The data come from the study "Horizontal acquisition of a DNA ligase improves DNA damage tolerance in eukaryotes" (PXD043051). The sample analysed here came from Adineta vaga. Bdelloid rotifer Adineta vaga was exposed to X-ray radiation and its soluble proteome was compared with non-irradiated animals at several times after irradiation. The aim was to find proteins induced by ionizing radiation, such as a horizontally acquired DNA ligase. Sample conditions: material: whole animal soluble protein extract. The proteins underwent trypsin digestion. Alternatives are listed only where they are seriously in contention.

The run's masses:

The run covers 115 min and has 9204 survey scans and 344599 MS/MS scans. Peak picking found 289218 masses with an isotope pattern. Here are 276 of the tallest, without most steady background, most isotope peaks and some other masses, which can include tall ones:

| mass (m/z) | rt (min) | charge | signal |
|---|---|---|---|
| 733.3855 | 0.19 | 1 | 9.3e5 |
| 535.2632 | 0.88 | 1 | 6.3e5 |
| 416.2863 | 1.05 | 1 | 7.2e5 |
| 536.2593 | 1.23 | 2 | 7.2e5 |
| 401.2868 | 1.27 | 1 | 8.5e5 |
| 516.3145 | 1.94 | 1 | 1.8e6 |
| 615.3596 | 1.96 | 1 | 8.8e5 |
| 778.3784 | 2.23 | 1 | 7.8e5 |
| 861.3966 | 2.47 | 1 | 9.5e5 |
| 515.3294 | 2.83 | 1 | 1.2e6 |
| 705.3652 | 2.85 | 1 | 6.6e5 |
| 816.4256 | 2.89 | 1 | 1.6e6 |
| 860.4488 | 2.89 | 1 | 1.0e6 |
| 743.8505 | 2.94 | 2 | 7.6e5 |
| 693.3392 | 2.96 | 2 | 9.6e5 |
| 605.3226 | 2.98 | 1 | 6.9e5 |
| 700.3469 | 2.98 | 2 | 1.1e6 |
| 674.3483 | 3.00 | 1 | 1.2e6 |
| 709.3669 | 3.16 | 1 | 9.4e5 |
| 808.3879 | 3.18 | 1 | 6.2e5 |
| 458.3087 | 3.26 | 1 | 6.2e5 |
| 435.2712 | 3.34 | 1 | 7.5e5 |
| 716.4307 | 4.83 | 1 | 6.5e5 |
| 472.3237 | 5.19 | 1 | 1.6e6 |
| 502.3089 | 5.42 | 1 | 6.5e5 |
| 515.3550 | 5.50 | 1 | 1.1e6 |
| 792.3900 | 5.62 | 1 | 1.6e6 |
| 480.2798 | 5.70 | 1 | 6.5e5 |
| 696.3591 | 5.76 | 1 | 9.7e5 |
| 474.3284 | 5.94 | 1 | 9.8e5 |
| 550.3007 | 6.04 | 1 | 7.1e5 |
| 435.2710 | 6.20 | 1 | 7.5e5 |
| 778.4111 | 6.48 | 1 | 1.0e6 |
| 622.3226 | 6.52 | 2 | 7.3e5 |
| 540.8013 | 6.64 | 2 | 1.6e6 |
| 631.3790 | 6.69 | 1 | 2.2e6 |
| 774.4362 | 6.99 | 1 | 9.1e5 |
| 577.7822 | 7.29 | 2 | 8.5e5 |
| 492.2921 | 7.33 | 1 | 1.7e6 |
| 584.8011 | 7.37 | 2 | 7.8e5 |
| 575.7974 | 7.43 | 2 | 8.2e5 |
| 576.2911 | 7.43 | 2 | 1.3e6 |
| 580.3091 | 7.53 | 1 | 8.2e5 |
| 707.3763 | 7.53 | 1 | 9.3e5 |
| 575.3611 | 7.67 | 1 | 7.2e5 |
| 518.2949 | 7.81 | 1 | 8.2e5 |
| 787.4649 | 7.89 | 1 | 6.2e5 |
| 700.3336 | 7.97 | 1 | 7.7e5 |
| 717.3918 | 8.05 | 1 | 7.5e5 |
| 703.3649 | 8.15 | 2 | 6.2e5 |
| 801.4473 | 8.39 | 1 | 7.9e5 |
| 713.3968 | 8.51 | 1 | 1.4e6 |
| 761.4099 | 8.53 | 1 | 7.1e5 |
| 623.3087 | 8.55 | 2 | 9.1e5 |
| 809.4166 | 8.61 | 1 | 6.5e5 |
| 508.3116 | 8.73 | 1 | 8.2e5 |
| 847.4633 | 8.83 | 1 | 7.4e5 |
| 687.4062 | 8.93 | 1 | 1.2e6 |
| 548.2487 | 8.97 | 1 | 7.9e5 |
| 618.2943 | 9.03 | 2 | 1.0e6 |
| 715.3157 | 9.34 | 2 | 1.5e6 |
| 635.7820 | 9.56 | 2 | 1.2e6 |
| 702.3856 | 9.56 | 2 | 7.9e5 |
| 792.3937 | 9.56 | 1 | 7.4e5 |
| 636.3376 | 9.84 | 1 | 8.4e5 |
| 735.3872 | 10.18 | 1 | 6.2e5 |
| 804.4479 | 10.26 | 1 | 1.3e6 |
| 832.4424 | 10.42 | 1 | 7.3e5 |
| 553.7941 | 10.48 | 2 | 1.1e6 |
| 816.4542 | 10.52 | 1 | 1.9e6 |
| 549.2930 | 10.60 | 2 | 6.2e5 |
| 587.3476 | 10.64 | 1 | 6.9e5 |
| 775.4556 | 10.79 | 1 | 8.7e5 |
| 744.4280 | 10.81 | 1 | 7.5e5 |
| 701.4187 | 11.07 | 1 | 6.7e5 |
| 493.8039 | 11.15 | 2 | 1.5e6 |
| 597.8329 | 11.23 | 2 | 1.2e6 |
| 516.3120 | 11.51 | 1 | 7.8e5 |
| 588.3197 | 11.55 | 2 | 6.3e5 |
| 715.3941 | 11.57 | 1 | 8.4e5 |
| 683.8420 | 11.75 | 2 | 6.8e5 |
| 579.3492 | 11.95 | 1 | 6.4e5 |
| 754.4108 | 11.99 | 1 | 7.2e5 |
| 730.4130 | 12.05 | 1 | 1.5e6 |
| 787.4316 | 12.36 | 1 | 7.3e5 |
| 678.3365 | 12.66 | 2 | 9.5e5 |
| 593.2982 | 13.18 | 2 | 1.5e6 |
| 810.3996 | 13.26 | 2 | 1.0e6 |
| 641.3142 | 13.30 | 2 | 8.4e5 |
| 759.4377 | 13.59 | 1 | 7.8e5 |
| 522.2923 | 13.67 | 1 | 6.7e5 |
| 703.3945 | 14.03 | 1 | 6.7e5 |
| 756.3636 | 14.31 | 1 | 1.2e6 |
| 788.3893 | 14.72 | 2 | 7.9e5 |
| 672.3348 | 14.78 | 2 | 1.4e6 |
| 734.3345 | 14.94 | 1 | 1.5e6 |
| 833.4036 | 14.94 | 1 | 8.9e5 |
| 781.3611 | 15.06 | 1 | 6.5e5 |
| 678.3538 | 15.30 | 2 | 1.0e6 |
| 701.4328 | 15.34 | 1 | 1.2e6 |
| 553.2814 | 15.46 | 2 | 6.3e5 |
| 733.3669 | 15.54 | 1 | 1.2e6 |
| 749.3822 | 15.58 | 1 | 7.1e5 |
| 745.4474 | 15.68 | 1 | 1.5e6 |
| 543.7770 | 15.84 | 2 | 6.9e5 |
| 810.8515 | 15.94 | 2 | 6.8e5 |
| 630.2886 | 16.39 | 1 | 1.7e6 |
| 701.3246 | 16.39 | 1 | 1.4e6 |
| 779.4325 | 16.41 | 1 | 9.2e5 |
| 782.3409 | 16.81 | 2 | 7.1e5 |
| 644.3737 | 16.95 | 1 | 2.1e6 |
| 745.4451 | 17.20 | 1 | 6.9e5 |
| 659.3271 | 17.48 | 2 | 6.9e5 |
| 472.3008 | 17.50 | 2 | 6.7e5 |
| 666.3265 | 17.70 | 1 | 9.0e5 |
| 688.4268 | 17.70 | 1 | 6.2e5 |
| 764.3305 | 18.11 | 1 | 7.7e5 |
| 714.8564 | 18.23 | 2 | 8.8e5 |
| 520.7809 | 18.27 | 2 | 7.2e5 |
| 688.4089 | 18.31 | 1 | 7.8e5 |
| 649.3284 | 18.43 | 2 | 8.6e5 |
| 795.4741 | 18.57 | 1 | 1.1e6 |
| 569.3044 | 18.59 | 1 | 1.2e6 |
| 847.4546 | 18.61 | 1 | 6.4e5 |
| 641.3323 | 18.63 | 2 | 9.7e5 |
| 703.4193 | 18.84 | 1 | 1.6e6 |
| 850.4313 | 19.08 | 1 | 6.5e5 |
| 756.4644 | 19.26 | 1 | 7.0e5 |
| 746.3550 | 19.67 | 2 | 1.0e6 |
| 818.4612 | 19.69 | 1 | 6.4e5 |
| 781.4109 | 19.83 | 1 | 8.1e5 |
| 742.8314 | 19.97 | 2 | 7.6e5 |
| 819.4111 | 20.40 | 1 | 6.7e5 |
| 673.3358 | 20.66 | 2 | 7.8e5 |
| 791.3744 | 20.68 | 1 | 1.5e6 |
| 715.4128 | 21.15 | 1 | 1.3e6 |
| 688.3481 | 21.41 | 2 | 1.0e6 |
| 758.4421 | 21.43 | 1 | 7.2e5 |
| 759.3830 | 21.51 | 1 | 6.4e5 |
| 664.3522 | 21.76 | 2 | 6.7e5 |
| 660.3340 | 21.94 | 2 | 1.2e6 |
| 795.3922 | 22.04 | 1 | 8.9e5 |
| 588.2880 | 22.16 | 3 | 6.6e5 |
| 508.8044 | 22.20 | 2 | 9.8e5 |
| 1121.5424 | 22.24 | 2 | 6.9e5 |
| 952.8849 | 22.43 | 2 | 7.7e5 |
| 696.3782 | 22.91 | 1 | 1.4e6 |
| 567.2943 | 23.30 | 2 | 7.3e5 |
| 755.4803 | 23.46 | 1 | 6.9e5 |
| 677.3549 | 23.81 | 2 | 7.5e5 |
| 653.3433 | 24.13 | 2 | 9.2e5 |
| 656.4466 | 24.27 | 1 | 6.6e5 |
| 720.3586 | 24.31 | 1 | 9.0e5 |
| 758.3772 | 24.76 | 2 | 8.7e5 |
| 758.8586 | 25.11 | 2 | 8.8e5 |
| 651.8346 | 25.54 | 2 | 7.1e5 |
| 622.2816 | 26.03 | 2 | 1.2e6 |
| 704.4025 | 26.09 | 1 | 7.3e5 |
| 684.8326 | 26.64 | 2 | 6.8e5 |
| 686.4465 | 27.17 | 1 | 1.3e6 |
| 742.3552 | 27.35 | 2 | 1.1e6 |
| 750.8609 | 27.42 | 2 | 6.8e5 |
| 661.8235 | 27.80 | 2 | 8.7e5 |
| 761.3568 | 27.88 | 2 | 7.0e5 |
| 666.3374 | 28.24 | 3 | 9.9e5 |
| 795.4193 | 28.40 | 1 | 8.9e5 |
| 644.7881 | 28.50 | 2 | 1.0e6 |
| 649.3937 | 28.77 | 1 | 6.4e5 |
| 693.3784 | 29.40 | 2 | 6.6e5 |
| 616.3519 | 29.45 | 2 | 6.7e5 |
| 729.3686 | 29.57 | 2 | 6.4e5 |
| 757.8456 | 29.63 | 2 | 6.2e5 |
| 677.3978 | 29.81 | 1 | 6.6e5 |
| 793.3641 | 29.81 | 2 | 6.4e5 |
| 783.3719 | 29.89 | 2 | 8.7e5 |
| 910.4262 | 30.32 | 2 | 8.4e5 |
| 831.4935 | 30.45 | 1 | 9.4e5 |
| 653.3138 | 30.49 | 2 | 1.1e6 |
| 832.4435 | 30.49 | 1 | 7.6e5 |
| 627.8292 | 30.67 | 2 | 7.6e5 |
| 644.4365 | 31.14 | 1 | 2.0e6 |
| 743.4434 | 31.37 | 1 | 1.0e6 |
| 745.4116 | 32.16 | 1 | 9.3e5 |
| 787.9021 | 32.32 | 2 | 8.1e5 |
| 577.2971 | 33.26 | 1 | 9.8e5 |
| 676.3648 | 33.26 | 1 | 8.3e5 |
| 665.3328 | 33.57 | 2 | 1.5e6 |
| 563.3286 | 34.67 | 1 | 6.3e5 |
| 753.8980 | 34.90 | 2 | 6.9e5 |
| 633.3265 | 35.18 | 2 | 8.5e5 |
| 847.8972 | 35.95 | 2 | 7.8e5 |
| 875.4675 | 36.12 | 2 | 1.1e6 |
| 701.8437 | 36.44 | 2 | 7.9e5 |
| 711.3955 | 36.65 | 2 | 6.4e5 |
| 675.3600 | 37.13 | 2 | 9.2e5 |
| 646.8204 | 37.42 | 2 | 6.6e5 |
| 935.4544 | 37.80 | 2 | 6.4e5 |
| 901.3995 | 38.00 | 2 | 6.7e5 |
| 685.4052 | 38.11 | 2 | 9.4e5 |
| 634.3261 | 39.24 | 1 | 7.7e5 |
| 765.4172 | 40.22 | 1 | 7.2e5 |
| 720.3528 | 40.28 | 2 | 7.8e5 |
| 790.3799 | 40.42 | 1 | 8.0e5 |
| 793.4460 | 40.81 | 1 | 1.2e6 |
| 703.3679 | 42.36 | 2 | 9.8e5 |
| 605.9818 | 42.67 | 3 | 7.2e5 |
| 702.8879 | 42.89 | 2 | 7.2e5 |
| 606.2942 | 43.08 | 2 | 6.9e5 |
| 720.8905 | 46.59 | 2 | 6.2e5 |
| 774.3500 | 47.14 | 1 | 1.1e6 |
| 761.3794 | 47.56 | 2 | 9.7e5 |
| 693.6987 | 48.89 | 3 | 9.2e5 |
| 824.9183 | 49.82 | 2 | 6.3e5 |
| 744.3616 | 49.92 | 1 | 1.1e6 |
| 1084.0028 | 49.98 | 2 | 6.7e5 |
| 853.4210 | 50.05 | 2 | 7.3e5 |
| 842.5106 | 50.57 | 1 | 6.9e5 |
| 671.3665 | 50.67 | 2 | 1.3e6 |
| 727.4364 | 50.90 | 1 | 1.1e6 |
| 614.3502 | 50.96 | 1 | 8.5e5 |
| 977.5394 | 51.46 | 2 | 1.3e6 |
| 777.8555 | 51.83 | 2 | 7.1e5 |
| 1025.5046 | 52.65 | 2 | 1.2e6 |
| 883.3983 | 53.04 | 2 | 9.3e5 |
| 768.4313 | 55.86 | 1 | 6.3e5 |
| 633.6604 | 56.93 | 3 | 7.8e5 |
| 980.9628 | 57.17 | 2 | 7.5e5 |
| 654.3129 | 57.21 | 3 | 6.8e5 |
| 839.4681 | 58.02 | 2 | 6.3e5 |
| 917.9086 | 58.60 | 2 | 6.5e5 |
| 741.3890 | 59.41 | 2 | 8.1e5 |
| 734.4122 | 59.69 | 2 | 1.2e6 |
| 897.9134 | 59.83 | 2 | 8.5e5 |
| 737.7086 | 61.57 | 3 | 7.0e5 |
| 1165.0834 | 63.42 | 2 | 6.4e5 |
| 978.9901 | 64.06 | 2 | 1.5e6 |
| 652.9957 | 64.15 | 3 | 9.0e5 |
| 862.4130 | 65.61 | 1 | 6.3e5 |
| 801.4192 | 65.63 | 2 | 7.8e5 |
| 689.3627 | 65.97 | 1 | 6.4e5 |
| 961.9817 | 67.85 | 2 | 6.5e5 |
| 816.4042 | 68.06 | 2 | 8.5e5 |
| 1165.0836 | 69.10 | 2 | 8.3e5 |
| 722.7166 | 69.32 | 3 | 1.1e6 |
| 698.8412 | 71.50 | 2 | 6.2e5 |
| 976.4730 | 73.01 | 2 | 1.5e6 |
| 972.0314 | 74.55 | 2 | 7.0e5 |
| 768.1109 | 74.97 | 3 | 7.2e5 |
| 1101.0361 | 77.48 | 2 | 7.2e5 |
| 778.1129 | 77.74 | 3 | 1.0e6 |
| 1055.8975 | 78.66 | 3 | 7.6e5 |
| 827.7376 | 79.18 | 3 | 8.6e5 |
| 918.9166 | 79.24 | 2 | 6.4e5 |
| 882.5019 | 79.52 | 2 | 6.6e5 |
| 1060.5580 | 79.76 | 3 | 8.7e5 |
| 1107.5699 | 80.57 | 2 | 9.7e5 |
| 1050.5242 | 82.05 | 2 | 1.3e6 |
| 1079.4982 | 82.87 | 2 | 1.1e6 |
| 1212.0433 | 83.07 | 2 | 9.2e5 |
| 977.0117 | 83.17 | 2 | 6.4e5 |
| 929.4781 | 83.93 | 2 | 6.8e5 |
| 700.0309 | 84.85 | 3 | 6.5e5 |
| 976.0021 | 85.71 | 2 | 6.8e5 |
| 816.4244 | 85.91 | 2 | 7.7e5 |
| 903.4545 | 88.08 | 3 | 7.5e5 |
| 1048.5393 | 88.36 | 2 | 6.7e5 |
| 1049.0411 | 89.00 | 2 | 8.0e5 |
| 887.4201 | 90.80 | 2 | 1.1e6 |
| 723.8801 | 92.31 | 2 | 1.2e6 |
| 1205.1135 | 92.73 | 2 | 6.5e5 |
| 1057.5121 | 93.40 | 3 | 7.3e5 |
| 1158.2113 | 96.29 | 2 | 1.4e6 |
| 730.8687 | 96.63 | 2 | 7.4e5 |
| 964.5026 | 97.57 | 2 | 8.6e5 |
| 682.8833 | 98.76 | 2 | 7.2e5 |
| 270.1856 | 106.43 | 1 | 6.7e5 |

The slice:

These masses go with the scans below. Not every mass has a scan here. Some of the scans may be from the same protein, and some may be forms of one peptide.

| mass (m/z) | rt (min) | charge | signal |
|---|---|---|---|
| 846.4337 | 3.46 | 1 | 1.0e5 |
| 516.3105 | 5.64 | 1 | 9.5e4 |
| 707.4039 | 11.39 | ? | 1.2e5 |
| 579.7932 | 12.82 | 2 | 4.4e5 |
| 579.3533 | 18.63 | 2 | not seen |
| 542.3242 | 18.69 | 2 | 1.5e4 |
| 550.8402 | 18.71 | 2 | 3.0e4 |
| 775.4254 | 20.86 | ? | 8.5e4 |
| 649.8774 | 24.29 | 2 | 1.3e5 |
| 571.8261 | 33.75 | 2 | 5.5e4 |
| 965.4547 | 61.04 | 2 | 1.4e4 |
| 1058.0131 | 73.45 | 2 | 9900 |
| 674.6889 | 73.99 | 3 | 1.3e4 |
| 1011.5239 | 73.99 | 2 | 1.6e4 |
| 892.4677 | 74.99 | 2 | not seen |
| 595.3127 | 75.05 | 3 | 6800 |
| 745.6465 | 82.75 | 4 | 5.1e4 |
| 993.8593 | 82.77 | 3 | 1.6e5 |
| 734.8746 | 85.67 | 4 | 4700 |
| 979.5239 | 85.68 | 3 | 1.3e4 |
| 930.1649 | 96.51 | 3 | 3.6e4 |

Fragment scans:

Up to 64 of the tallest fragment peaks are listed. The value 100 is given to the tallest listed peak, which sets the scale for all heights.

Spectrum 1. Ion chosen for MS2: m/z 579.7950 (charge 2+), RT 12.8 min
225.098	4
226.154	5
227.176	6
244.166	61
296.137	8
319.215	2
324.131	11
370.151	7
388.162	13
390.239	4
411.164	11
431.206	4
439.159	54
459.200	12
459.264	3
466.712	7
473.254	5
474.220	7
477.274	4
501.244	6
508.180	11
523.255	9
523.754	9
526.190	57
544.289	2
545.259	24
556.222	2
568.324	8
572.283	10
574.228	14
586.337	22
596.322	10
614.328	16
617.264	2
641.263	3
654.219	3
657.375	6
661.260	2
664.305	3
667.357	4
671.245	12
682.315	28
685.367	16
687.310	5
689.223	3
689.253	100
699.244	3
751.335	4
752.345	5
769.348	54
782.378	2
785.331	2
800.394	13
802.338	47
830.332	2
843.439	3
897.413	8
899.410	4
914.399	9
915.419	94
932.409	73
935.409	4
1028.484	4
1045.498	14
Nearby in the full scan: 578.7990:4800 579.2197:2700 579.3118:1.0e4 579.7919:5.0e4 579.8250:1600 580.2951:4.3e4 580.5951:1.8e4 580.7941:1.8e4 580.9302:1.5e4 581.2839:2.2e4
Ranking:
  ILYSHADDPK (0.99)
Source protein: Aconitate hydratase, mitochondrial (XAT740_LOCUS6923, A0A813XQ30, Adineta ricciae)
Matched peaks:
225.098	internal-SH
226.154	y2-H2O
227.176	b2
244.166	y2
296.137	internal-SHA
324.131	internal-HAD
370.151	internal-YSH-H2O
388.162	internal-YSH
390.239	b3
411.164	internal-SHAD
439.159	internal-HADD
459.200	internal-YSHA
459.264	b4-H2O
466.712	y8++
474.220	y4
477.274	b4
501.244	internal-LYSH
523.255	y9++
523.754	y9++ M+1
545.259	y5
586.337	a5
596.322	b5-H2O
614.328	b5
657.375	a6
664.305	y6-H2O
667.357	b6-H2O
682.315	y6
685.367	b6
751.335	y7-H2O
769.348	y7
782.378	b7-H2O
800.394	b7
897.413	b8-H2O
914.399	y8-H2O
915.419	b8
932.409	y8
1045.498	y9

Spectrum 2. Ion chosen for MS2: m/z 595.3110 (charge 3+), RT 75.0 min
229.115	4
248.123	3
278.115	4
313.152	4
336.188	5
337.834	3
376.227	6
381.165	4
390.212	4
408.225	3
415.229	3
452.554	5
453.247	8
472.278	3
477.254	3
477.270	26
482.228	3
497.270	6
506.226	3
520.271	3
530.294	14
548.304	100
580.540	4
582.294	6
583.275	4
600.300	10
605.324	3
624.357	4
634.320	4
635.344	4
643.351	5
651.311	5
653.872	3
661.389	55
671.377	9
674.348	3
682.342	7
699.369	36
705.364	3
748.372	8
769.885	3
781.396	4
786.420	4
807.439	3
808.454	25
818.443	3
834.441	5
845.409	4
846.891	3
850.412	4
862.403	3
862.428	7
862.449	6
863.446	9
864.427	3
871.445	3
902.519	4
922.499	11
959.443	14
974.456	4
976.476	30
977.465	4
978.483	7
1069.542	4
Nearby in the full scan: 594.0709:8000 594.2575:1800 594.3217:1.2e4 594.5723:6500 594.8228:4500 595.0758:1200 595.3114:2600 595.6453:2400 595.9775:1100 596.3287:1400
Ranking:
  DINKEVYNFLATASAK (0.99)
Source protein: Aconitate hydratase, mitochondrial (XAT740_LOCUS6923, A0A813XQ30, Adineta ricciae)
Matched peaks:
229.115	b2
278.115	internal-YN
453.247	b4-H2O
477.270	y5
506.226	internal-EVYN
530.294	y6-H2O
548.304	y6
582.294	b5-H2O
583.275	b5-NH3
600.300	b5
661.389	y7
671.377	a6
682.342	b6-NH3
699.369	b6
808.454	y8
834.441	a7
845.409	b7-NH3
862.428	b7
922.499	y9
959.443	b8-NH3
976.476	b8

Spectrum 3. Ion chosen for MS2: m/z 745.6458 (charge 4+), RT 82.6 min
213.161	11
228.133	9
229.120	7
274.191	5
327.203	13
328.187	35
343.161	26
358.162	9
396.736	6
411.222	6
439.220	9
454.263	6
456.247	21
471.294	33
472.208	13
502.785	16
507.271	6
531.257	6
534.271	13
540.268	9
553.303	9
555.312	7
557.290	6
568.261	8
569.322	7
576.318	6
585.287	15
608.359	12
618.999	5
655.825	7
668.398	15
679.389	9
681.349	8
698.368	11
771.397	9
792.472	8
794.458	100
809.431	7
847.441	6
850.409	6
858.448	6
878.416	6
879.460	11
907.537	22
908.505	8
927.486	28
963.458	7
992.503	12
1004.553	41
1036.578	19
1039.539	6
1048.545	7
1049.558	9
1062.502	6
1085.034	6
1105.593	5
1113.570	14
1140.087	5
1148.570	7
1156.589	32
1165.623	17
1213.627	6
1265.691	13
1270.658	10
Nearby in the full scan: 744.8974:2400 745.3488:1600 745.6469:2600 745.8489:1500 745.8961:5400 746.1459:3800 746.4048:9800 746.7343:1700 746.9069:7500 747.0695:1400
Ranking:
  VIDINLSELEPHVNGPFTPDLAHPIGK(+57.02) (0.35)
Source protein: a variant or close relative of Aconitate hydratase, mitochondrial (XAT740_LOCUS6923, A0A813XQ30, Adineta ricciae), if the peptide is right
Matched peaks:
213.161	b2
328.187	b3
343.161	internal-DIN
396.736	y7++
454.263	y4-NH3
456.247	internal-IDIN
471.294	y4
502.785	y9++
534.271	internal-PDLAH
553.303	y10++
555.312	b5
608.359	y5
668.398	b6
679.389	y6
771.397	y21+++
792.472	y7
927.486	y17++
1004.553	y9
1039.539	y19-H2O++
1048.545	y19++
1105.593	y10
1156.589	y21++

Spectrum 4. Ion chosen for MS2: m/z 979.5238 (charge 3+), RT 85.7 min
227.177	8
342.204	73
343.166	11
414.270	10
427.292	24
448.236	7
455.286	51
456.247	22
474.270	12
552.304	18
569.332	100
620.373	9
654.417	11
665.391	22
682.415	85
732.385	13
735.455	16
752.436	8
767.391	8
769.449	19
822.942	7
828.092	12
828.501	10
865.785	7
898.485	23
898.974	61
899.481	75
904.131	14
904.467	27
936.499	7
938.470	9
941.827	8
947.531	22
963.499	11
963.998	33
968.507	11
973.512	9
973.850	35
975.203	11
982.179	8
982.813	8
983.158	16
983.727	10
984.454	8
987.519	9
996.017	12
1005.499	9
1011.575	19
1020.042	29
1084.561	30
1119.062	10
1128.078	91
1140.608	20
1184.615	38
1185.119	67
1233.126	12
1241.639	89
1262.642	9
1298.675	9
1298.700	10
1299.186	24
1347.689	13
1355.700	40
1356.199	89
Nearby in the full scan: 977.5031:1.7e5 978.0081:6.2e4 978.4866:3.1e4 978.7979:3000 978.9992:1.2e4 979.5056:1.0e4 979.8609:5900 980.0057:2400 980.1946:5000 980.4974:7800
Ranking: unidentified

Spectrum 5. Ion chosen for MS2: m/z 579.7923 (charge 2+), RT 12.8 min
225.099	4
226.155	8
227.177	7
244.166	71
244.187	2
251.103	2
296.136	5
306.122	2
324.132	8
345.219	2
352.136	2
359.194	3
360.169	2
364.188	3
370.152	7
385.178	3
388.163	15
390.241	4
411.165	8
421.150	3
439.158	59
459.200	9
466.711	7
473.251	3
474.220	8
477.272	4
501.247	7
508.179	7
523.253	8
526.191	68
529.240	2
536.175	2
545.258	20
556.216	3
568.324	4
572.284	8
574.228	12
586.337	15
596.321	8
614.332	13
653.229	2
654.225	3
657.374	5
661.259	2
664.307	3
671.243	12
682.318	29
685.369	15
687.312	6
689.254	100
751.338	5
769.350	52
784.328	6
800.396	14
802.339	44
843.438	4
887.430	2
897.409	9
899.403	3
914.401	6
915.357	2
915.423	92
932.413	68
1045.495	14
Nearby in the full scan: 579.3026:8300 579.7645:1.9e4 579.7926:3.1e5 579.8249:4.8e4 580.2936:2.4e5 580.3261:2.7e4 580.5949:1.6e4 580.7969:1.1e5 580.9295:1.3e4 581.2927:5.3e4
Same precursor as scan 1 and at about the same time. The peaks in common include that scan's y4, y5, y6, y7, y8, y8++, y9 and y9++.
Ranking:
  ILYSHADDPK (0.99)
Source protein: Aconitate hydratase, mitochondrial (XAT740_LOCUS6923, A0A813XQ30, Adineta ricciae)
Matched peaks:
225.099	internal-SH
226.155	y2-H2O
227.177	b2
244.166	y2
251.103	internal-YS
296.136	internal-SHA
324.132	internal-HAD
359.194	y3
364.188	internal-LYS
370.152	internal-YSH-H2O
385.178	y7++
388.163	internal-YSH
390.241	b3
411.165	internal-SHAD
439.158	internal-HADD
459.200	internal-YSHA
466.711	y8++
474.220	y4
477.272	b4
501.247	internal-LYSH
523.253	y9++
545.258	y5
586.337	a5
596.321	b5-H2O
614.332	b5
657.374	a6
664.307	y6-H2O
682.318	y6
685.369	b6
751.338	y7-H2O
769.350	y7
800.396	b7
887.430	a8
897.409	b8-H2O
914.401	y8-H2O
915.423	b8
932.413	y8
1045.495	y9

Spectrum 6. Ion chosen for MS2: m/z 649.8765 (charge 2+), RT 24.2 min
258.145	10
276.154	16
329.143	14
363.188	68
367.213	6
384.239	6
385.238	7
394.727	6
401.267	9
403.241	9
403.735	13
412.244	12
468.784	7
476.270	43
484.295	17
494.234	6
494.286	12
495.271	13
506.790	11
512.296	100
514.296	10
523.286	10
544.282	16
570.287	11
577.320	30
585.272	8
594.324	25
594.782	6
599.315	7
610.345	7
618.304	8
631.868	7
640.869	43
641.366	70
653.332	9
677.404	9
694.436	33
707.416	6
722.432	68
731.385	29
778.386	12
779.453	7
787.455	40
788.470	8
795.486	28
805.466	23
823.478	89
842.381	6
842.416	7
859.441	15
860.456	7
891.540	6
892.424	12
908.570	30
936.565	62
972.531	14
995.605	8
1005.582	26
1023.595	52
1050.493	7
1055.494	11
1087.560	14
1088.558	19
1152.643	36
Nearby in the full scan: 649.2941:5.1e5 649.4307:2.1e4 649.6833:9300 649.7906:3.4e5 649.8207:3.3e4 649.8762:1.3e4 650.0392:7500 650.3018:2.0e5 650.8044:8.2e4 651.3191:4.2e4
Ranking:
  RLNQPLTLSEK (0.99)
Source protein: Aconitate hydratase, mitochondrial (XAT740_LOCUS6923, A0A813XQ30, Adineta ricciae)
Matched peaks:
258.145	y2-H2O
276.154	y2
363.188	y3
367.213	b3-NH3
384.239	b3
403.241	b7-H2O++
403.735	b7-NH3++
412.244	b7++
468.784	b8++
476.270	y4
494.286	b4-H2O
495.271	b4-NH3
512.296	b4
577.320	y5
640.869	parent-H2O++
641.366	parent-NH3++
694.436	a6
722.432	b6
787.455	y7
795.486	a7
805.466	b7-H2O
823.478	b7
908.570	a8
936.565	b8
995.605	a9
1005.582	b9-H2O
1023.595	b9
1152.643	b10
Apparently also in the isolation window: NVDLQHANYVK [z=2] - b3 329.143, y4 523.286, b5 570.287, y5 594.324, y6 731.385, b7 778.386, y7 859.441, b8 892.424, y8 972.531, b9 1055.494, y9 1087.560

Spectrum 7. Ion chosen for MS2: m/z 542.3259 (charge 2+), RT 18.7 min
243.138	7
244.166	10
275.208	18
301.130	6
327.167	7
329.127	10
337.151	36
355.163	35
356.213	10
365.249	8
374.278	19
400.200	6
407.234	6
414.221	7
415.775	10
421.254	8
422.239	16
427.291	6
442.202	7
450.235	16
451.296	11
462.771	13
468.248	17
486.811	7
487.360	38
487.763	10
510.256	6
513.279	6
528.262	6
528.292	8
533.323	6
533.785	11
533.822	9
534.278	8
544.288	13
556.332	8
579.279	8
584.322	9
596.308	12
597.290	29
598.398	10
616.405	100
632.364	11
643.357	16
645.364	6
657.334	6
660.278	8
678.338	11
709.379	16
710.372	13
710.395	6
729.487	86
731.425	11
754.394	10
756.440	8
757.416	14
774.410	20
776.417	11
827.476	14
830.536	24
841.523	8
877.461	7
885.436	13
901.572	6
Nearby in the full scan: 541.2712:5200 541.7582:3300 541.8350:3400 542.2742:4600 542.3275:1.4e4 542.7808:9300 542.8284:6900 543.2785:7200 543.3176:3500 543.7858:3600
Ranking:
  (-17.03)-QAATLEIVKK (0.99)
Source protein: Aconitate hydratase, mitochondrial (XAT740_LOCUS6923, A0A813XQ30, Adineta ricciae)
Matched peaks:
275.208	y2
327.167	a4
337.151	b4-H2O
355.163	b4
365.249	y6++
374.278	y3
415.775	y7++
450.235	b5-H2O
451.296	y8++
468.248	b5
486.811	y9++
487.360	y4
533.323	parent-H2O++
579.279	b6-H2O
597.290	b6
598.398	y5-H2O
616.405	y5
710.372	b7
729.487	y6
830.536	y7
901.572	y8

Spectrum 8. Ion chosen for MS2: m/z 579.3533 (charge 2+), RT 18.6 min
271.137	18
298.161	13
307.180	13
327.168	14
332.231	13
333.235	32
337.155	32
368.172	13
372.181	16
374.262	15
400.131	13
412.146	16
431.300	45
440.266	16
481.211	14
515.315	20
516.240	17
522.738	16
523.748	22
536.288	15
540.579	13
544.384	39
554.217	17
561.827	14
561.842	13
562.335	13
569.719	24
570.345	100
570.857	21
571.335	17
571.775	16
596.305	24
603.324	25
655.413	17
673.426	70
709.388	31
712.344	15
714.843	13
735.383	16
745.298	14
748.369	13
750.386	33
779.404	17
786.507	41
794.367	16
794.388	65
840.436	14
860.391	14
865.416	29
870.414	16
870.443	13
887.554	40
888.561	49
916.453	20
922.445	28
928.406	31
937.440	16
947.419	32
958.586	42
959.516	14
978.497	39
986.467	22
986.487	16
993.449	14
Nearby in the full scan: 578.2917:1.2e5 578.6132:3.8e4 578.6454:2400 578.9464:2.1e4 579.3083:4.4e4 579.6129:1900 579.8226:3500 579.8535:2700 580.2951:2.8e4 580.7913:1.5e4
Ranking:
  QAATLEIVK(+57.02)K (0.70)
  QAATLEIVKK(+57.02) (0.05)
The doubt is over which residue is modified.
Source protein: Aconitate hydratase, mitochondrial (XAT740_LOCUS6923, A0A813XQ30, Adineta ricciae), if the peptide is right
Matched peaks, taking the likeliest candidate:
271.137	b3
332.231	y2
372.181	b4
431.300	y3
515.315	y9++
544.384	y4
570.345	parent-H2O++
596.305	b6-H2O
655.413	y5-H2O
673.426	y5
709.388	b7-H2O
786.507	y6
887.554	y7
958.586	y8

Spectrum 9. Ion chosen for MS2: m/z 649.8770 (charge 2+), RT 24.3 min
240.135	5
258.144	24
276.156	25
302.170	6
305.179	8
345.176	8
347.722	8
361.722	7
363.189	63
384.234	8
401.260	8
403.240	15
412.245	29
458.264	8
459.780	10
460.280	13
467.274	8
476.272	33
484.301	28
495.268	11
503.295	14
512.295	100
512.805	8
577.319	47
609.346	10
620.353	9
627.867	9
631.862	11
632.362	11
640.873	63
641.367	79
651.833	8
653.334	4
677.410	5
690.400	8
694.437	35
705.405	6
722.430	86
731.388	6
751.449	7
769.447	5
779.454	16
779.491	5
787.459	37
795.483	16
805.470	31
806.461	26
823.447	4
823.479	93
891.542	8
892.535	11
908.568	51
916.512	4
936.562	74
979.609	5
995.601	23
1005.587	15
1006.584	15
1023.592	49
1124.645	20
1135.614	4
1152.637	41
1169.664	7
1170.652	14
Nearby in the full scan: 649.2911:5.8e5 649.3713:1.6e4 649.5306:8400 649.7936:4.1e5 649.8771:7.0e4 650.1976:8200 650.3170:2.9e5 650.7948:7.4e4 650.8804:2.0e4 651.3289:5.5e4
The same precursor as scan 6 and at about the same time. Shared peaks include scan 6's b8, b9, b10, y2, y3, y4, y5 and y7.
Ranking:
  RLNQPLTLSEK (0.99)
Source protein: Aconitate hydratase, mitochondrial (XAT740_LOCUS6923, A0A813XQ30, Adineta ricciae)
Matched peaks:
258.144	y2-H2O
276.156	y2
302.170	internal-TLS
305.179	b5++
345.176	y3-H2O
361.722	b6++
363.189	y3
384.234	b3
403.240	b7-H2O++
412.245	b7++
458.264	y8++
459.780	b8-H2O++
460.280	b8-NH3++
476.272	y4
484.301	a4
495.268	b4-NH3
503.295	b9-H2O++
512.295	b4
577.319	y5
609.346	b5
640.873	parent-H2O++
641.367	parent-NH3++
690.400	y6
694.437	a6
705.405	b6-NH3
722.430	b6
769.447	y7-H2O
787.459	y7
795.483	a7
805.470	b7-H2O
806.461	b7-NH3
823.479	b7
908.568	a8
936.562	b8
995.601	a9
1005.587	b9-H2O
1006.584	b9-NH3
1023.592	b9
1124.645	y10-H2O
1135.614	b10-NH3
1152.637	b10

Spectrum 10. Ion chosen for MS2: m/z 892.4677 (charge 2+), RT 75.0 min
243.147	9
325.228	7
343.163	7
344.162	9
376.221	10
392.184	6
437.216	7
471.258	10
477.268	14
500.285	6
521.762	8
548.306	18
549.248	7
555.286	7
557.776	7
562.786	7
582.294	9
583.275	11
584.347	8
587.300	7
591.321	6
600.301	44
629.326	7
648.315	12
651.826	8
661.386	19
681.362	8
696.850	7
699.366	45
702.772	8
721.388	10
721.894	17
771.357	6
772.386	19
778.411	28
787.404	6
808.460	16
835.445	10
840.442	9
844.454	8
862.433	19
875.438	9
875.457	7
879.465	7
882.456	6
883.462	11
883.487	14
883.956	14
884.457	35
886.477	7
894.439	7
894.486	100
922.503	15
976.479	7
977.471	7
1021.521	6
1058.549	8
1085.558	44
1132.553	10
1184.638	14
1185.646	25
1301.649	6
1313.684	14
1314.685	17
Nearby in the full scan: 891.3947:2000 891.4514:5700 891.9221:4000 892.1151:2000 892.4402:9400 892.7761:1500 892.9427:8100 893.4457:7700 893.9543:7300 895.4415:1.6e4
Same neutral mass as scan 2, at another charge and at about the same time. Recurring here: scan 2's b6, b7, b8, y5, y6, y7, y8 and y9.
Ranking:
  DINKEVYNFLATASAK (0.99)
Source protein: Aconitate hydratase, mitochondrial (XAT740_LOCUS6923, A0A813XQ30, Adineta ricciae)
Matched peaks:
243.147	internal-NK
343.163	b3
376.221	y4
392.184	internal-EVY
471.258	b4
477.268	y5
548.306	y6
582.294	b5-H2O
583.275	b5-NH3
600.301	b5
661.386	y7
681.362	b6-H2O
699.366	b6
721.388	y13++
778.411	y14++
808.460	y8
862.433	b7
883.462	parent-H2O++
883.956	parent-NH3++
922.503	y9
976.479	b8
1085.558	y10
1184.638	y11
1313.684	y12
1314.685	y12 M+1

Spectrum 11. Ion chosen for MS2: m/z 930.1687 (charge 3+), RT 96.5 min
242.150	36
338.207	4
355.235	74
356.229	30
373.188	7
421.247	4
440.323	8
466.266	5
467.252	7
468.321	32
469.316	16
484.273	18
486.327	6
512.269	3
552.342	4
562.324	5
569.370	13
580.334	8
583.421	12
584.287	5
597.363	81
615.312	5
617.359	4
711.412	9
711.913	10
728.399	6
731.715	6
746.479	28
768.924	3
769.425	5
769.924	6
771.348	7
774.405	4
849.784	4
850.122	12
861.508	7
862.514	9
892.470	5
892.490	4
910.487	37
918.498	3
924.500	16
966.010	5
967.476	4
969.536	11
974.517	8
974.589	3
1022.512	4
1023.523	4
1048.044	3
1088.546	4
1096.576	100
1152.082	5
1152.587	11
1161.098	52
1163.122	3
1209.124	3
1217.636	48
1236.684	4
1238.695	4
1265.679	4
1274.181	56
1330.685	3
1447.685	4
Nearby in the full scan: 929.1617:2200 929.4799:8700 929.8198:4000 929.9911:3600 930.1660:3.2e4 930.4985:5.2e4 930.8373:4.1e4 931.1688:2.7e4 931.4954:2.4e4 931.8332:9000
Ranking: none found

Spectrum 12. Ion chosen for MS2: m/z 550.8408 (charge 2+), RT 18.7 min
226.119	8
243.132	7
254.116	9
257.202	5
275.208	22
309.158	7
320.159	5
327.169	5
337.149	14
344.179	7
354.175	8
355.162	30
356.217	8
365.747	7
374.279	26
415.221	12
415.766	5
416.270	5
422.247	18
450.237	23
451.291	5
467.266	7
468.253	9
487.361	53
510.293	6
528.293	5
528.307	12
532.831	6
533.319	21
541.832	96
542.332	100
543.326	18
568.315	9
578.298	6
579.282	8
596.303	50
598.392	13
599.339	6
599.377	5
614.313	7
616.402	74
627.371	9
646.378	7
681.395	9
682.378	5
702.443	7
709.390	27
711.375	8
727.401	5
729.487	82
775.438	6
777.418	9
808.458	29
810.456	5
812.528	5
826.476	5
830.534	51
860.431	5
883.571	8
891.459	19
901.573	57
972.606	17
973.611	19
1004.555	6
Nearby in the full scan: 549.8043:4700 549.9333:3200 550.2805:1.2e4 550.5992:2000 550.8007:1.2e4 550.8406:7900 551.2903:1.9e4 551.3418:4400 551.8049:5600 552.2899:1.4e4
Relative to scan 7, the neutral mass is about 17.03 Da heavier. Shared peaks include scan 7's y3, y4, y5, y6, y7, y7++, y8 and y8++. Shifted by that mass: that scan's b6 to 614.313, b7 to 727.401.
Ranking:
  QAATLEIVKK (0.99)
Source protein: Aconitate hydratase, mitochondrial (XAT740_LOCUS6923, A0A813XQ30, Adineta ricciae)
Matched peaks:
243.132	internal-LE
254.116	b3-NH3
275.208	y2
344.179	internal-TLE
354.175	b4-H2O
355.162	b4-NH3
356.217	internal-LEI
374.279	y3
415.221	internal-ATLE
415.766	y7++
451.291	y8++
467.266	b5-H2O
468.253	b5-NH3
487.361	y4
541.832	parent-H2O++
542.332	parent-NH3++
596.303	b6-H2O
598.392	y5-H2O
599.377	y5-NH3
614.313	b6
616.402	y5
709.390	b7-H2O
727.401	b7
729.487	y6
808.458	b8-H2O
812.528	y7-H2O
826.476	b8
830.534	y7
883.571	y8-H2O
901.573	y8
972.606	y9
973.611	y9 M+1

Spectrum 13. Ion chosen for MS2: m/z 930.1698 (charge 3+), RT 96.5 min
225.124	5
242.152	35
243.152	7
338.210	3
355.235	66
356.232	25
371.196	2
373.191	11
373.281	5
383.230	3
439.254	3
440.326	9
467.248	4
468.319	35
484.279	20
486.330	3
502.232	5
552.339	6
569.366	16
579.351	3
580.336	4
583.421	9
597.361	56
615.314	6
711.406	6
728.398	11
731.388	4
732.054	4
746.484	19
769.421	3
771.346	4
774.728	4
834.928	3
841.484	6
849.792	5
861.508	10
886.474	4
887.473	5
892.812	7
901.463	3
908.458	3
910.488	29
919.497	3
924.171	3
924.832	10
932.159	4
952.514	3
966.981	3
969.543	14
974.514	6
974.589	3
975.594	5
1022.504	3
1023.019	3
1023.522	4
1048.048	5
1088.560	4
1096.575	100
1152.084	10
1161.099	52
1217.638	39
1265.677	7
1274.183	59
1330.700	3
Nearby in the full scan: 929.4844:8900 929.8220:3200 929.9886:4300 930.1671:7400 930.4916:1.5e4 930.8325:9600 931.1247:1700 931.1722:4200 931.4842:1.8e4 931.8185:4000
Ranking:
  LQLLEPFQPWDGKDFIDFP(+15.99)ILIK (0.45)
Source protein: a variant or close relative of Aconitate hydratase, mitochondrial (XAT740_LOCUS6923, A0A813XQ30, Adineta ricciae), if the peptide is right
Matched peaks:
225.124	b2-NH3
242.152	b2
338.210	b3-NH3
355.235	b3
373.191	internal-PFQ
373.281	y3
440.326	a4
468.319	b4
484.279	internal-QLLE
502.232	internal-EPFQ
569.366	a5
579.351	b5-H2O
580.336	b5-NH3
597.361	b5
711.406	y12++
746.484	y6
771.346	internal-PFQPWD
841.484	b7
849.792	y21+++
861.508	y7
910.488	y15++
924.171	parent-H2O+++
952.514	b8-NH3
969.543	b8
974.514	y16++
974.589	y8
1048.048	y17++
1096.575	y18++
1152.084	b19++
1161.099	y19++
1217.638	y20++
1265.677	y21-NH3++
1274.183	y21++

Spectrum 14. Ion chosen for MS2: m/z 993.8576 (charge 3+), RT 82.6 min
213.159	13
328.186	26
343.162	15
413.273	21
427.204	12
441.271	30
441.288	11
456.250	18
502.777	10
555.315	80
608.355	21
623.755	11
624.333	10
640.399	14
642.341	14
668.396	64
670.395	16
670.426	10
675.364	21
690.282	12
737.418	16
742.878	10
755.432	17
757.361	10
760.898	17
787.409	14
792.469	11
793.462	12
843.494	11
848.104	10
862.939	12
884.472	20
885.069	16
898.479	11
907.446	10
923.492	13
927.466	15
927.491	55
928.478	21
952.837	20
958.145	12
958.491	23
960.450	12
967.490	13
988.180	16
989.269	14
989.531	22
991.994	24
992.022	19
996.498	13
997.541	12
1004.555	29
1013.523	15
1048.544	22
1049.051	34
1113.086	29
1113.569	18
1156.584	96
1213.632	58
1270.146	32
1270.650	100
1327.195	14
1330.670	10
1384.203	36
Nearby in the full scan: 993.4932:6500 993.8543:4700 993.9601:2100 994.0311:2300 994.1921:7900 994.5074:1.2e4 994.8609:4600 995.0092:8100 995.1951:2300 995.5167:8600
Ranking:
  VIDINLSELEPHVNGPFTPDLAH(+57.02)PIGK (0.55)
  VIDINLSELEPHVNGPFTPDLAHPIGK(+57.02) (0.20)
The doubt is over which residue is modified.
Source protein: a variant or close relative of Aconitate hydratase, mitochondrial (XAT740_LOCUS6923, A0A813XQ30, Adineta ricciae), if the peptide is right
Matched peaks, taking the likeliest candidate:
213.159	b2
328.186	b3
343.162	internal-DIN
413.273	a4
441.271	b4
502.777	y9++
555.315	b5
608.355	y5
640.399	a6
668.396	b6
675.364	y12++
737.418	b7-H2O
755.432	b7
760.898	y14++
787.409	b14++
792.469	y7
884.472	b8
927.491	y17++
988.180	parent-NH3+++
991.994	y18++
997.541	b9
1004.555	y9
1048.544	y19++
1049.051	y19++ M+1
1113.086	y20++
1156.584	y21++
1270.146	y23++
1384.203	y25++

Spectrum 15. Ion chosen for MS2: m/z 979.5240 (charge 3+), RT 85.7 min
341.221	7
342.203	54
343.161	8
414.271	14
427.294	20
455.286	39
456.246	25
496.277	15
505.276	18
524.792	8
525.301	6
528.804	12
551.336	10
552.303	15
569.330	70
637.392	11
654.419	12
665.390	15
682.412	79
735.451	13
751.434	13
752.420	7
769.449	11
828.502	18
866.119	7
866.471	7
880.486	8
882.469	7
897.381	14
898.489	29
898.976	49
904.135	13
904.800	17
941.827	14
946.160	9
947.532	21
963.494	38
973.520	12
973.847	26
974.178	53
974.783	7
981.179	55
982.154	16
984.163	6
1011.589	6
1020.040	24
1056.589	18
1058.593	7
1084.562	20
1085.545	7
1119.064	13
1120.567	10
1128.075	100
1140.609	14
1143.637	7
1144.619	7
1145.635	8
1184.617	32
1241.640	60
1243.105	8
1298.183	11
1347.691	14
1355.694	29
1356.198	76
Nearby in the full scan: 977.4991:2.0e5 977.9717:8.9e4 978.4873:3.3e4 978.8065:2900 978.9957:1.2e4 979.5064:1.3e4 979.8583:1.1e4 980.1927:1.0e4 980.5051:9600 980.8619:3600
Ranking: unassigned

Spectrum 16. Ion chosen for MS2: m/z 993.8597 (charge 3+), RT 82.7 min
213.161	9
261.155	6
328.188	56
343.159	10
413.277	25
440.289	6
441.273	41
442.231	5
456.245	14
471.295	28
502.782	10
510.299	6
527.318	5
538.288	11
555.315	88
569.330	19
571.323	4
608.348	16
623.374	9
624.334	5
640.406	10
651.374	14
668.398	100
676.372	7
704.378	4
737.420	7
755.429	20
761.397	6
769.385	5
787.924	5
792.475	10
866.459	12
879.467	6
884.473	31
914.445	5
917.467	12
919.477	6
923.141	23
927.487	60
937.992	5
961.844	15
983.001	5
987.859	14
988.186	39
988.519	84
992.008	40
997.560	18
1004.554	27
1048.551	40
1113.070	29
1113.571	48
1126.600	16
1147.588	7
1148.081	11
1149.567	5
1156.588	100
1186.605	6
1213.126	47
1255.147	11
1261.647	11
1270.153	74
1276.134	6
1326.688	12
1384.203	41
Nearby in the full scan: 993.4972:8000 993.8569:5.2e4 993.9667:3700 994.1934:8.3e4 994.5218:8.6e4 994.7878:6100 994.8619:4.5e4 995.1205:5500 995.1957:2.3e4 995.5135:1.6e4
Ranking: none found

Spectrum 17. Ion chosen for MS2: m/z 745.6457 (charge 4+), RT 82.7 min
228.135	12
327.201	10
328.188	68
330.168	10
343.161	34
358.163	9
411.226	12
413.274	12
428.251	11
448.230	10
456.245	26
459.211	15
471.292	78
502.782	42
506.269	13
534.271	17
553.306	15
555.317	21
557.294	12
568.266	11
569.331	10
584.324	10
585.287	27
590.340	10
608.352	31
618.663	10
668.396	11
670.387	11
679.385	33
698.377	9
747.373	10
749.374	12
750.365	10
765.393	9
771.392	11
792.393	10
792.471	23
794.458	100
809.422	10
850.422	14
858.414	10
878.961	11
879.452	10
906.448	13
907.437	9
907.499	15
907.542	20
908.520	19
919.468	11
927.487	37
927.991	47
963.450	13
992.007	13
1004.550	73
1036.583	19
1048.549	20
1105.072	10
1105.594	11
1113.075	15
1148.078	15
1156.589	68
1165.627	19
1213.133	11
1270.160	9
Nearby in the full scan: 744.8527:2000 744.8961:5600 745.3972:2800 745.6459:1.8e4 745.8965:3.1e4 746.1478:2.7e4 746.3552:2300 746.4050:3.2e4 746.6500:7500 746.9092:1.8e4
Ranking:
  VIDINLSELEPHVNGPFTPDLAHPIGK(+57.02) (0.60)
Source protein: a variant or close relative of Aconitate hydratase, mitochondrial (XAT740_LOCUS6923, A0A813XQ30, Adineta ricciae), if the peptide is right
Matched peaks:
228.135	internal-IN
328.188	b3
330.168	internal-LSE
343.161	internal-DIN
428.251	internal-INLS
448.230	internal-PHVN
456.245	internal-IDIN
459.211	internal-SELE
471.292	y4
502.782	y9++
534.271	internal-PDLAH
553.306	y10++
555.317	b5
608.352	y5
618.663	y17+++
668.396	b6
679.385	y6
771.392	y21+++
792.471	y7
878.961	y16++
907.499	y8
927.487	y17++
927.991	y17++ M+1
992.007	y18++
1004.550	y9
1048.549	y19++
1105.594	y10
1113.075	y20++
1148.078	y21-NH3++
1156.589	y21++
1213.133	y22++
1270.160	y23++

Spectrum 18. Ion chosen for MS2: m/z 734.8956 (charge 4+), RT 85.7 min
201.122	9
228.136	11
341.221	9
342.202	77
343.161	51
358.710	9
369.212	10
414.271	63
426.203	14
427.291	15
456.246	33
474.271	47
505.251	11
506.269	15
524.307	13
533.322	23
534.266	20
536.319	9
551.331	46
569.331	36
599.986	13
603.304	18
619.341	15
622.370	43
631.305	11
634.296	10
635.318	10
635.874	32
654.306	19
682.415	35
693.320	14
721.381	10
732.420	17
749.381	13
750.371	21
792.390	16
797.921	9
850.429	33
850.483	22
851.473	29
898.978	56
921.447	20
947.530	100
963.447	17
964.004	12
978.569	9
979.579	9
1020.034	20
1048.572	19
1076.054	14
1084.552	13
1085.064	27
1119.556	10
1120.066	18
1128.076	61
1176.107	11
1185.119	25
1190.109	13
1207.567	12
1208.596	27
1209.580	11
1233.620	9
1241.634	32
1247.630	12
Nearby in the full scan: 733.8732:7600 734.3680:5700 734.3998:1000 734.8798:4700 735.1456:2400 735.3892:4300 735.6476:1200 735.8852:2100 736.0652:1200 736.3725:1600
Ranking: no confident match

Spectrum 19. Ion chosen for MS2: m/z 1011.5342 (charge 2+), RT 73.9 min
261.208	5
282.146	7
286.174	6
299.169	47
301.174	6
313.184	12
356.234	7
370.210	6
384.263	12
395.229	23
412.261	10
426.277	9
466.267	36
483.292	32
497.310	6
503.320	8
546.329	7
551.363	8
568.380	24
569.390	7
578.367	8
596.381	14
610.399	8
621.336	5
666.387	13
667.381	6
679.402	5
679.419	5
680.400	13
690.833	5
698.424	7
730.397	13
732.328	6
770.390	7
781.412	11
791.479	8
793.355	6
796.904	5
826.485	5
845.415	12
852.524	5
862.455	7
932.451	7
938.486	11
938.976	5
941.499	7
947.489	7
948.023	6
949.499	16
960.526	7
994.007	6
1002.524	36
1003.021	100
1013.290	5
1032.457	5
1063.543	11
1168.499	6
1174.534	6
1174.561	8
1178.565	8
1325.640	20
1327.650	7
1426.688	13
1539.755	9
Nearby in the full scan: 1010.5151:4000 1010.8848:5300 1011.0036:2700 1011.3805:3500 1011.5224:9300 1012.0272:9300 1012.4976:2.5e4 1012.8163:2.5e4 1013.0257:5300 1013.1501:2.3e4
Ranking:
  QGLLALTFDNPADYDKIK (0.99)
Source protein: a variant or close relative of Aconitate hydratase, mitochondrial (XAT740_LOCUS6923, A0A813XQ30, Adineta ricciae)
Matched peaks:
282.146	b3-NH3
286.174	internal-ALT
299.169	b3
384.263	a4
395.229	b4-NH3
412.261	b4
466.267	b5-NH3
483.292	b5
503.320	y4
568.380	a6
578.367	b6-H2O
596.381	b6
666.387	y5
679.419	b7-H2O
680.400	b7-NH3
770.390	y13++
781.412	y6
796.904	y14-H2O++
826.485	b8-H2O
862.455	y15++
938.486	b17++
938.976	y17-NH3++
941.499	b9-H2O
947.489	y17++
949.499	y8
1002.524	parent-H2O++
1003.021	parent-NH3++
1063.543	y9
1178.565	y10
1325.640	y11
1426.688	y12
1539.755	y13

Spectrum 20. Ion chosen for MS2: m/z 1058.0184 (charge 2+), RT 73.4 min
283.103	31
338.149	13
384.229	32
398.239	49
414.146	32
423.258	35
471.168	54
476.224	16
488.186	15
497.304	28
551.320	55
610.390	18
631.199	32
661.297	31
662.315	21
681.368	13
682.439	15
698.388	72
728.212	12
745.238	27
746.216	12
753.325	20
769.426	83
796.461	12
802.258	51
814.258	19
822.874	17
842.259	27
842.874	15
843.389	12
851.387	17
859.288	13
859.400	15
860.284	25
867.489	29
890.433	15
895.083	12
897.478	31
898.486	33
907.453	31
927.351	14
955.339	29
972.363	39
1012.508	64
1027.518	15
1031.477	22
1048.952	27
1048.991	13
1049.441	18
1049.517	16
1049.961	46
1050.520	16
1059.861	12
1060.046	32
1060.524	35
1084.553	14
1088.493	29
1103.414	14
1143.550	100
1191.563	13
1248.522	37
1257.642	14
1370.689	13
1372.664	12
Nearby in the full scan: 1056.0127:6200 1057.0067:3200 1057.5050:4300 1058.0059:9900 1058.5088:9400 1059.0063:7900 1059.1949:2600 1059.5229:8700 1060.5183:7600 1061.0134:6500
Ranking:
  GIGGIVLAN(+0.98)AC(+57.02)GPC(+57.02)IGQWDR (0.65)
Source protein: a variant or close relative of Aconitate hydratase, mitochondrial (XAT740_LOCUS6923, A0A813XQ30, Adineta ricciae), if the peptide is right
Matched peaks:
398.239	b5
476.224	y3
497.304	b6
610.390	b7
661.297	y5
753.325	y13++
796.461	b9
859.400	y15++
867.489	b10
1027.518	b11
1031.477	y8
1048.991	parent-H2O++
1084.553	b12
1088.493	y9
1248.522	y10

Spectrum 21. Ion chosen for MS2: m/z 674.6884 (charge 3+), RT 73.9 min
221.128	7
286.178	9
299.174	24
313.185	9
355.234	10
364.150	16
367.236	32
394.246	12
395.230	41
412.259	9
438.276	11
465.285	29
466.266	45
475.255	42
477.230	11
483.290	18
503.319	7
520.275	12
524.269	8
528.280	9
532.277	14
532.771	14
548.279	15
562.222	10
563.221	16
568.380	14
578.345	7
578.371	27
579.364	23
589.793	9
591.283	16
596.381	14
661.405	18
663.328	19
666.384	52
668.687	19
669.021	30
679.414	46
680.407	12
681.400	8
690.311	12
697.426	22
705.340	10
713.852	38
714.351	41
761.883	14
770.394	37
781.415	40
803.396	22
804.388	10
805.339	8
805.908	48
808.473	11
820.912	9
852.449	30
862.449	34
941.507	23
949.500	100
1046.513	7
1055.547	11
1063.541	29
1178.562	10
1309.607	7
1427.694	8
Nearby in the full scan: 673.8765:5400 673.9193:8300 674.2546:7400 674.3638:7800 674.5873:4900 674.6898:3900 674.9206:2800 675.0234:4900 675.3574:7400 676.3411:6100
Same neutral mass as scan 19, in a different charge state and at about the same time. Recurring here: that scan's y4, y5, y6, y8, y9, y10, y13++ and y15++.
Ranking:
  QGLLALTFDNPADYDKIK (0.99)
Source protein: a variant or close relative of Aconitate hydratase, mitochondrial (XAT740_LOCUS6923, A0A813XQ30, Adineta ricciae)
Matched peaks:
286.178	internal-ALT
299.174	b3
355.234	internal-GLLA
364.150	internal-TFD
394.246	b4-H2O
395.230	b4-NH3
412.259	b4
465.285	b5-H2O
466.266	b5-NH3
475.255	y8++
483.290	b5
503.319	y4
520.275	internal-YDKI
532.277	y9++
568.380	a6
578.371	b6-H2O
589.793	y10++
596.381	b6
663.328	y11++
666.384	y5
668.687	parent-H2O+++
669.021	parent-NH3+++
679.414	b7-H2O
680.407	b7-NH3
690.311	internal-PADYDK
697.426	b7
705.340	y12-NH3++
713.852	y12++
714.351	y12++ M+1
761.883	y13-NH3++
770.394	y13++
781.415	y6
805.908	y14++
852.449	y7
862.449	y15++
941.507	b9-H2O
949.500	y8
1046.513	y9-NH3
1055.547	b10-H2O
1063.541	y9
1178.562	y10

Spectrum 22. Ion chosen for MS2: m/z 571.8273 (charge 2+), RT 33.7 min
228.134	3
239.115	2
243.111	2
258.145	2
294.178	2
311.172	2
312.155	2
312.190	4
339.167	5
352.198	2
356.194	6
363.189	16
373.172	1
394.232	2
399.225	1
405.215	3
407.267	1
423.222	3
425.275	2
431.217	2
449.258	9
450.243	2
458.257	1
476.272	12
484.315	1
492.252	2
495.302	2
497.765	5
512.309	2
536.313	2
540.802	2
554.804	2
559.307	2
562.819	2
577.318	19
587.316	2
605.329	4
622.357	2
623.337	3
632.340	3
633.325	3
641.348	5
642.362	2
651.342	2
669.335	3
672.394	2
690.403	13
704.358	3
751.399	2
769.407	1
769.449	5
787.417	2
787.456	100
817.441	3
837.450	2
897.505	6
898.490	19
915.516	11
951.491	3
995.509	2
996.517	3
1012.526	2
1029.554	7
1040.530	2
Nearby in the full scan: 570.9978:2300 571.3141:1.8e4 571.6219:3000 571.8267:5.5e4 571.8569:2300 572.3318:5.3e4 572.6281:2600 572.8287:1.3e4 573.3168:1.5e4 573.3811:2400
Compared with scan 6, the neutral mass is about 156.10 Da lighter. The peaks in common include scan 6's y3, y4, y5 and y7. Moved by the same mass: scan 6's b3 to 228.134 (b2 here), b4 to 356.194 (b3 here).
Ranking:
  LNQPLTLSEK (0.99)
Source protein: Aconitate hydratase, mitochondrial (XAT740_LOCUS6923, A0A813XQ30, Adineta ricciae)
Matched peaks:
228.134	b2
243.111	internal-NQ
258.145	y2-H2O
312.190	internal-PLT
339.167	b3-NH3
356.194	b3
363.189	y3
394.232	y7++
425.275	internal-PLTL
431.217	internal-TLSE
449.258	y8-H2O++
458.257	y8++
476.272	y4
512.309	internal-PLTLS
559.307	y5-H2O
562.819	parent-H2O++
577.318	y5
641.348	internal-PLTLSE
672.394	y6-H2O
690.403	y6
769.449	y7-H2O
787.456	y7
897.505	y8-H2O
898.490	y8-NH3
915.516	y8
1012.526	y9-NH3
1029.554	y9

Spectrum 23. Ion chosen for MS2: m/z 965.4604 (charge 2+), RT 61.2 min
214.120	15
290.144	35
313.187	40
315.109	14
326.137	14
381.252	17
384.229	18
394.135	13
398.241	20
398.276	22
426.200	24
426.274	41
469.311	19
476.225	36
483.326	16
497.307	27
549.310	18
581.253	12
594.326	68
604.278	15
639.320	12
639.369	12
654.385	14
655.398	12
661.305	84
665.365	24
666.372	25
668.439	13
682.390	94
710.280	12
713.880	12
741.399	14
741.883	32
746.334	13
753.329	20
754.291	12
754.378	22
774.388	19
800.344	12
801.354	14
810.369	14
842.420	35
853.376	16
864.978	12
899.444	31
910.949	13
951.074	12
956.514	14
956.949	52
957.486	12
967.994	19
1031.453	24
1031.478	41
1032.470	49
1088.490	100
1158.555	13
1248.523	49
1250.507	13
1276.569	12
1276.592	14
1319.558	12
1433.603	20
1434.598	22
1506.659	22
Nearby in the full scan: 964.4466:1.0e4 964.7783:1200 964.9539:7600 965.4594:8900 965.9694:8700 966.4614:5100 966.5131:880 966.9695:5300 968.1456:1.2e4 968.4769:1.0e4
Ranking:
  GGVVLANAC(+57.02)GPC(+57.02)IGQWDR (0.99)
Source protein: a variant or close relative of Aconitate hydratase, mitochondrial (XAT740_LOCUS6923, A0A813XQ30, Adineta ricciae)
Matched peaks:
214.120	b3
290.144	y2
313.187	b4
398.241	internal-VLAN
398.276	a5
426.274	b5
469.311	a6
476.225	y3
497.307	b6
594.326	b7-NH3
604.278	y4
661.305	y5
665.365	b8-NH3
682.390	b8
774.388	y6
842.420	b9
899.444	b10
956.949	parent-NH3++
1031.478	y8
1088.490	y9
1248.523	y10
1319.558	y11
1433.603	y12
1434.598	y12 M+1

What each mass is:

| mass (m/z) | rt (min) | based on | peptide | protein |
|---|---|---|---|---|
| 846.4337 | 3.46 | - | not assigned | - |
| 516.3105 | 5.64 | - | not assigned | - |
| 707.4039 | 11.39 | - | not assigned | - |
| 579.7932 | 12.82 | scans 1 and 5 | ILYSHADDPK | Aconitate hydratase, mitochondrial (A0A813XQ30) |
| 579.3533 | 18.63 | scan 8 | QAATLEIVK(+57.02)K (uncertain) | Aconitate hydratase, mitochondrial (A0A813XQ30), if the peptide is right |
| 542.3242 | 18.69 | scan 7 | (-17.03)-QAATLEIVKK | Aconitate hydratase, mitochondrial (A0A813XQ30) |
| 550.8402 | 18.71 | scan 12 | QAATLEIVKK | Aconitate hydratase, mitochondrial (A0A813XQ30) |
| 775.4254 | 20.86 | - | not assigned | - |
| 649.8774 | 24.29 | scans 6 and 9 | RLNQPLTLSEK | Aconitate hydratase, mitochondrial (A0A813XQ30) |
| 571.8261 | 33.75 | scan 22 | LNQPLTLSEK | Aconitate hydratase, mitochondrial (A0A813XQ30) |
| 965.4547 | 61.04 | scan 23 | GGVVLANAC(+57.02)GPC(+57.02)IGQWDR | a variant or close relative of Aconitate hydratase, mitochondrial (A0A813XQ30) |
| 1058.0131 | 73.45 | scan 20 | GIGGIVLAN(+0.98)AC(+57.02)GPC(+57.02)IGQWDR (uncertain) | a variant or close relative of Aconitate hydratase, mitochondrial (A0A813XQ30), if the peptide is right |
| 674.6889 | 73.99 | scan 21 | QGLLALTFDNPADYDKIK | a variant or close relative of Aconitate hydratase, mitochondrial (A0A813XQ30) |
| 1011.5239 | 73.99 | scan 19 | QGLLALTFDNPADYDKIK | a variant or close relative of Aconitate hydratase, mitochondrial (A0A813XQ30) |
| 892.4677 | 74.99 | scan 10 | DINKEVYNFLATASAK | Aconitate hydratase, mitochondrial (A0A813XQ30) |
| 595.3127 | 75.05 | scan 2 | DINKEVYNFLATASAK | Aconitate hydratase, mitochondrial (A0A813XQ30) |
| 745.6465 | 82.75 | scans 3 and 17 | VIDINLSELEPHVNGPFTPDLAHPIGK(+57.02) (uncertain) | a variant or close relative of Aconitate hydratase, mitochondrial (A0A813XQ30), if the peptide is right |
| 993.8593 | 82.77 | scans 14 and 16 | VIDINLSELEPHVNGPFTPDLAH(+57.02)PIGK (uncertain) | a variant or close relative of Aconitate hydratase, mitochondrial (A0A813XQ30), if the peptide is right |
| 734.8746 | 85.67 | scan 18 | not assigned | - |
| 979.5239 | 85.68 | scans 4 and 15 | not assigned | - |
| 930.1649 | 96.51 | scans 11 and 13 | LQLLEPFQPWDGKDFIDFP(+15.99)ILIK (only a guess) | a variant or close relative of Aconitate hydratase, mitochondrial (A0A813XQ30), if the peptide is right |

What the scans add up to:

- Scans 1, 2, 5, 6, 7, 9, 10, 12, 19, 21, 22 and 23: 7 peptides of Aconitate hydratase, mitochondrial (XAT740_LOCUS6923, A0A813XQ30, Adineta ricciae) or of its close relatives. Scans 3, 8, 13, 14, 17 and 20 may belong here too.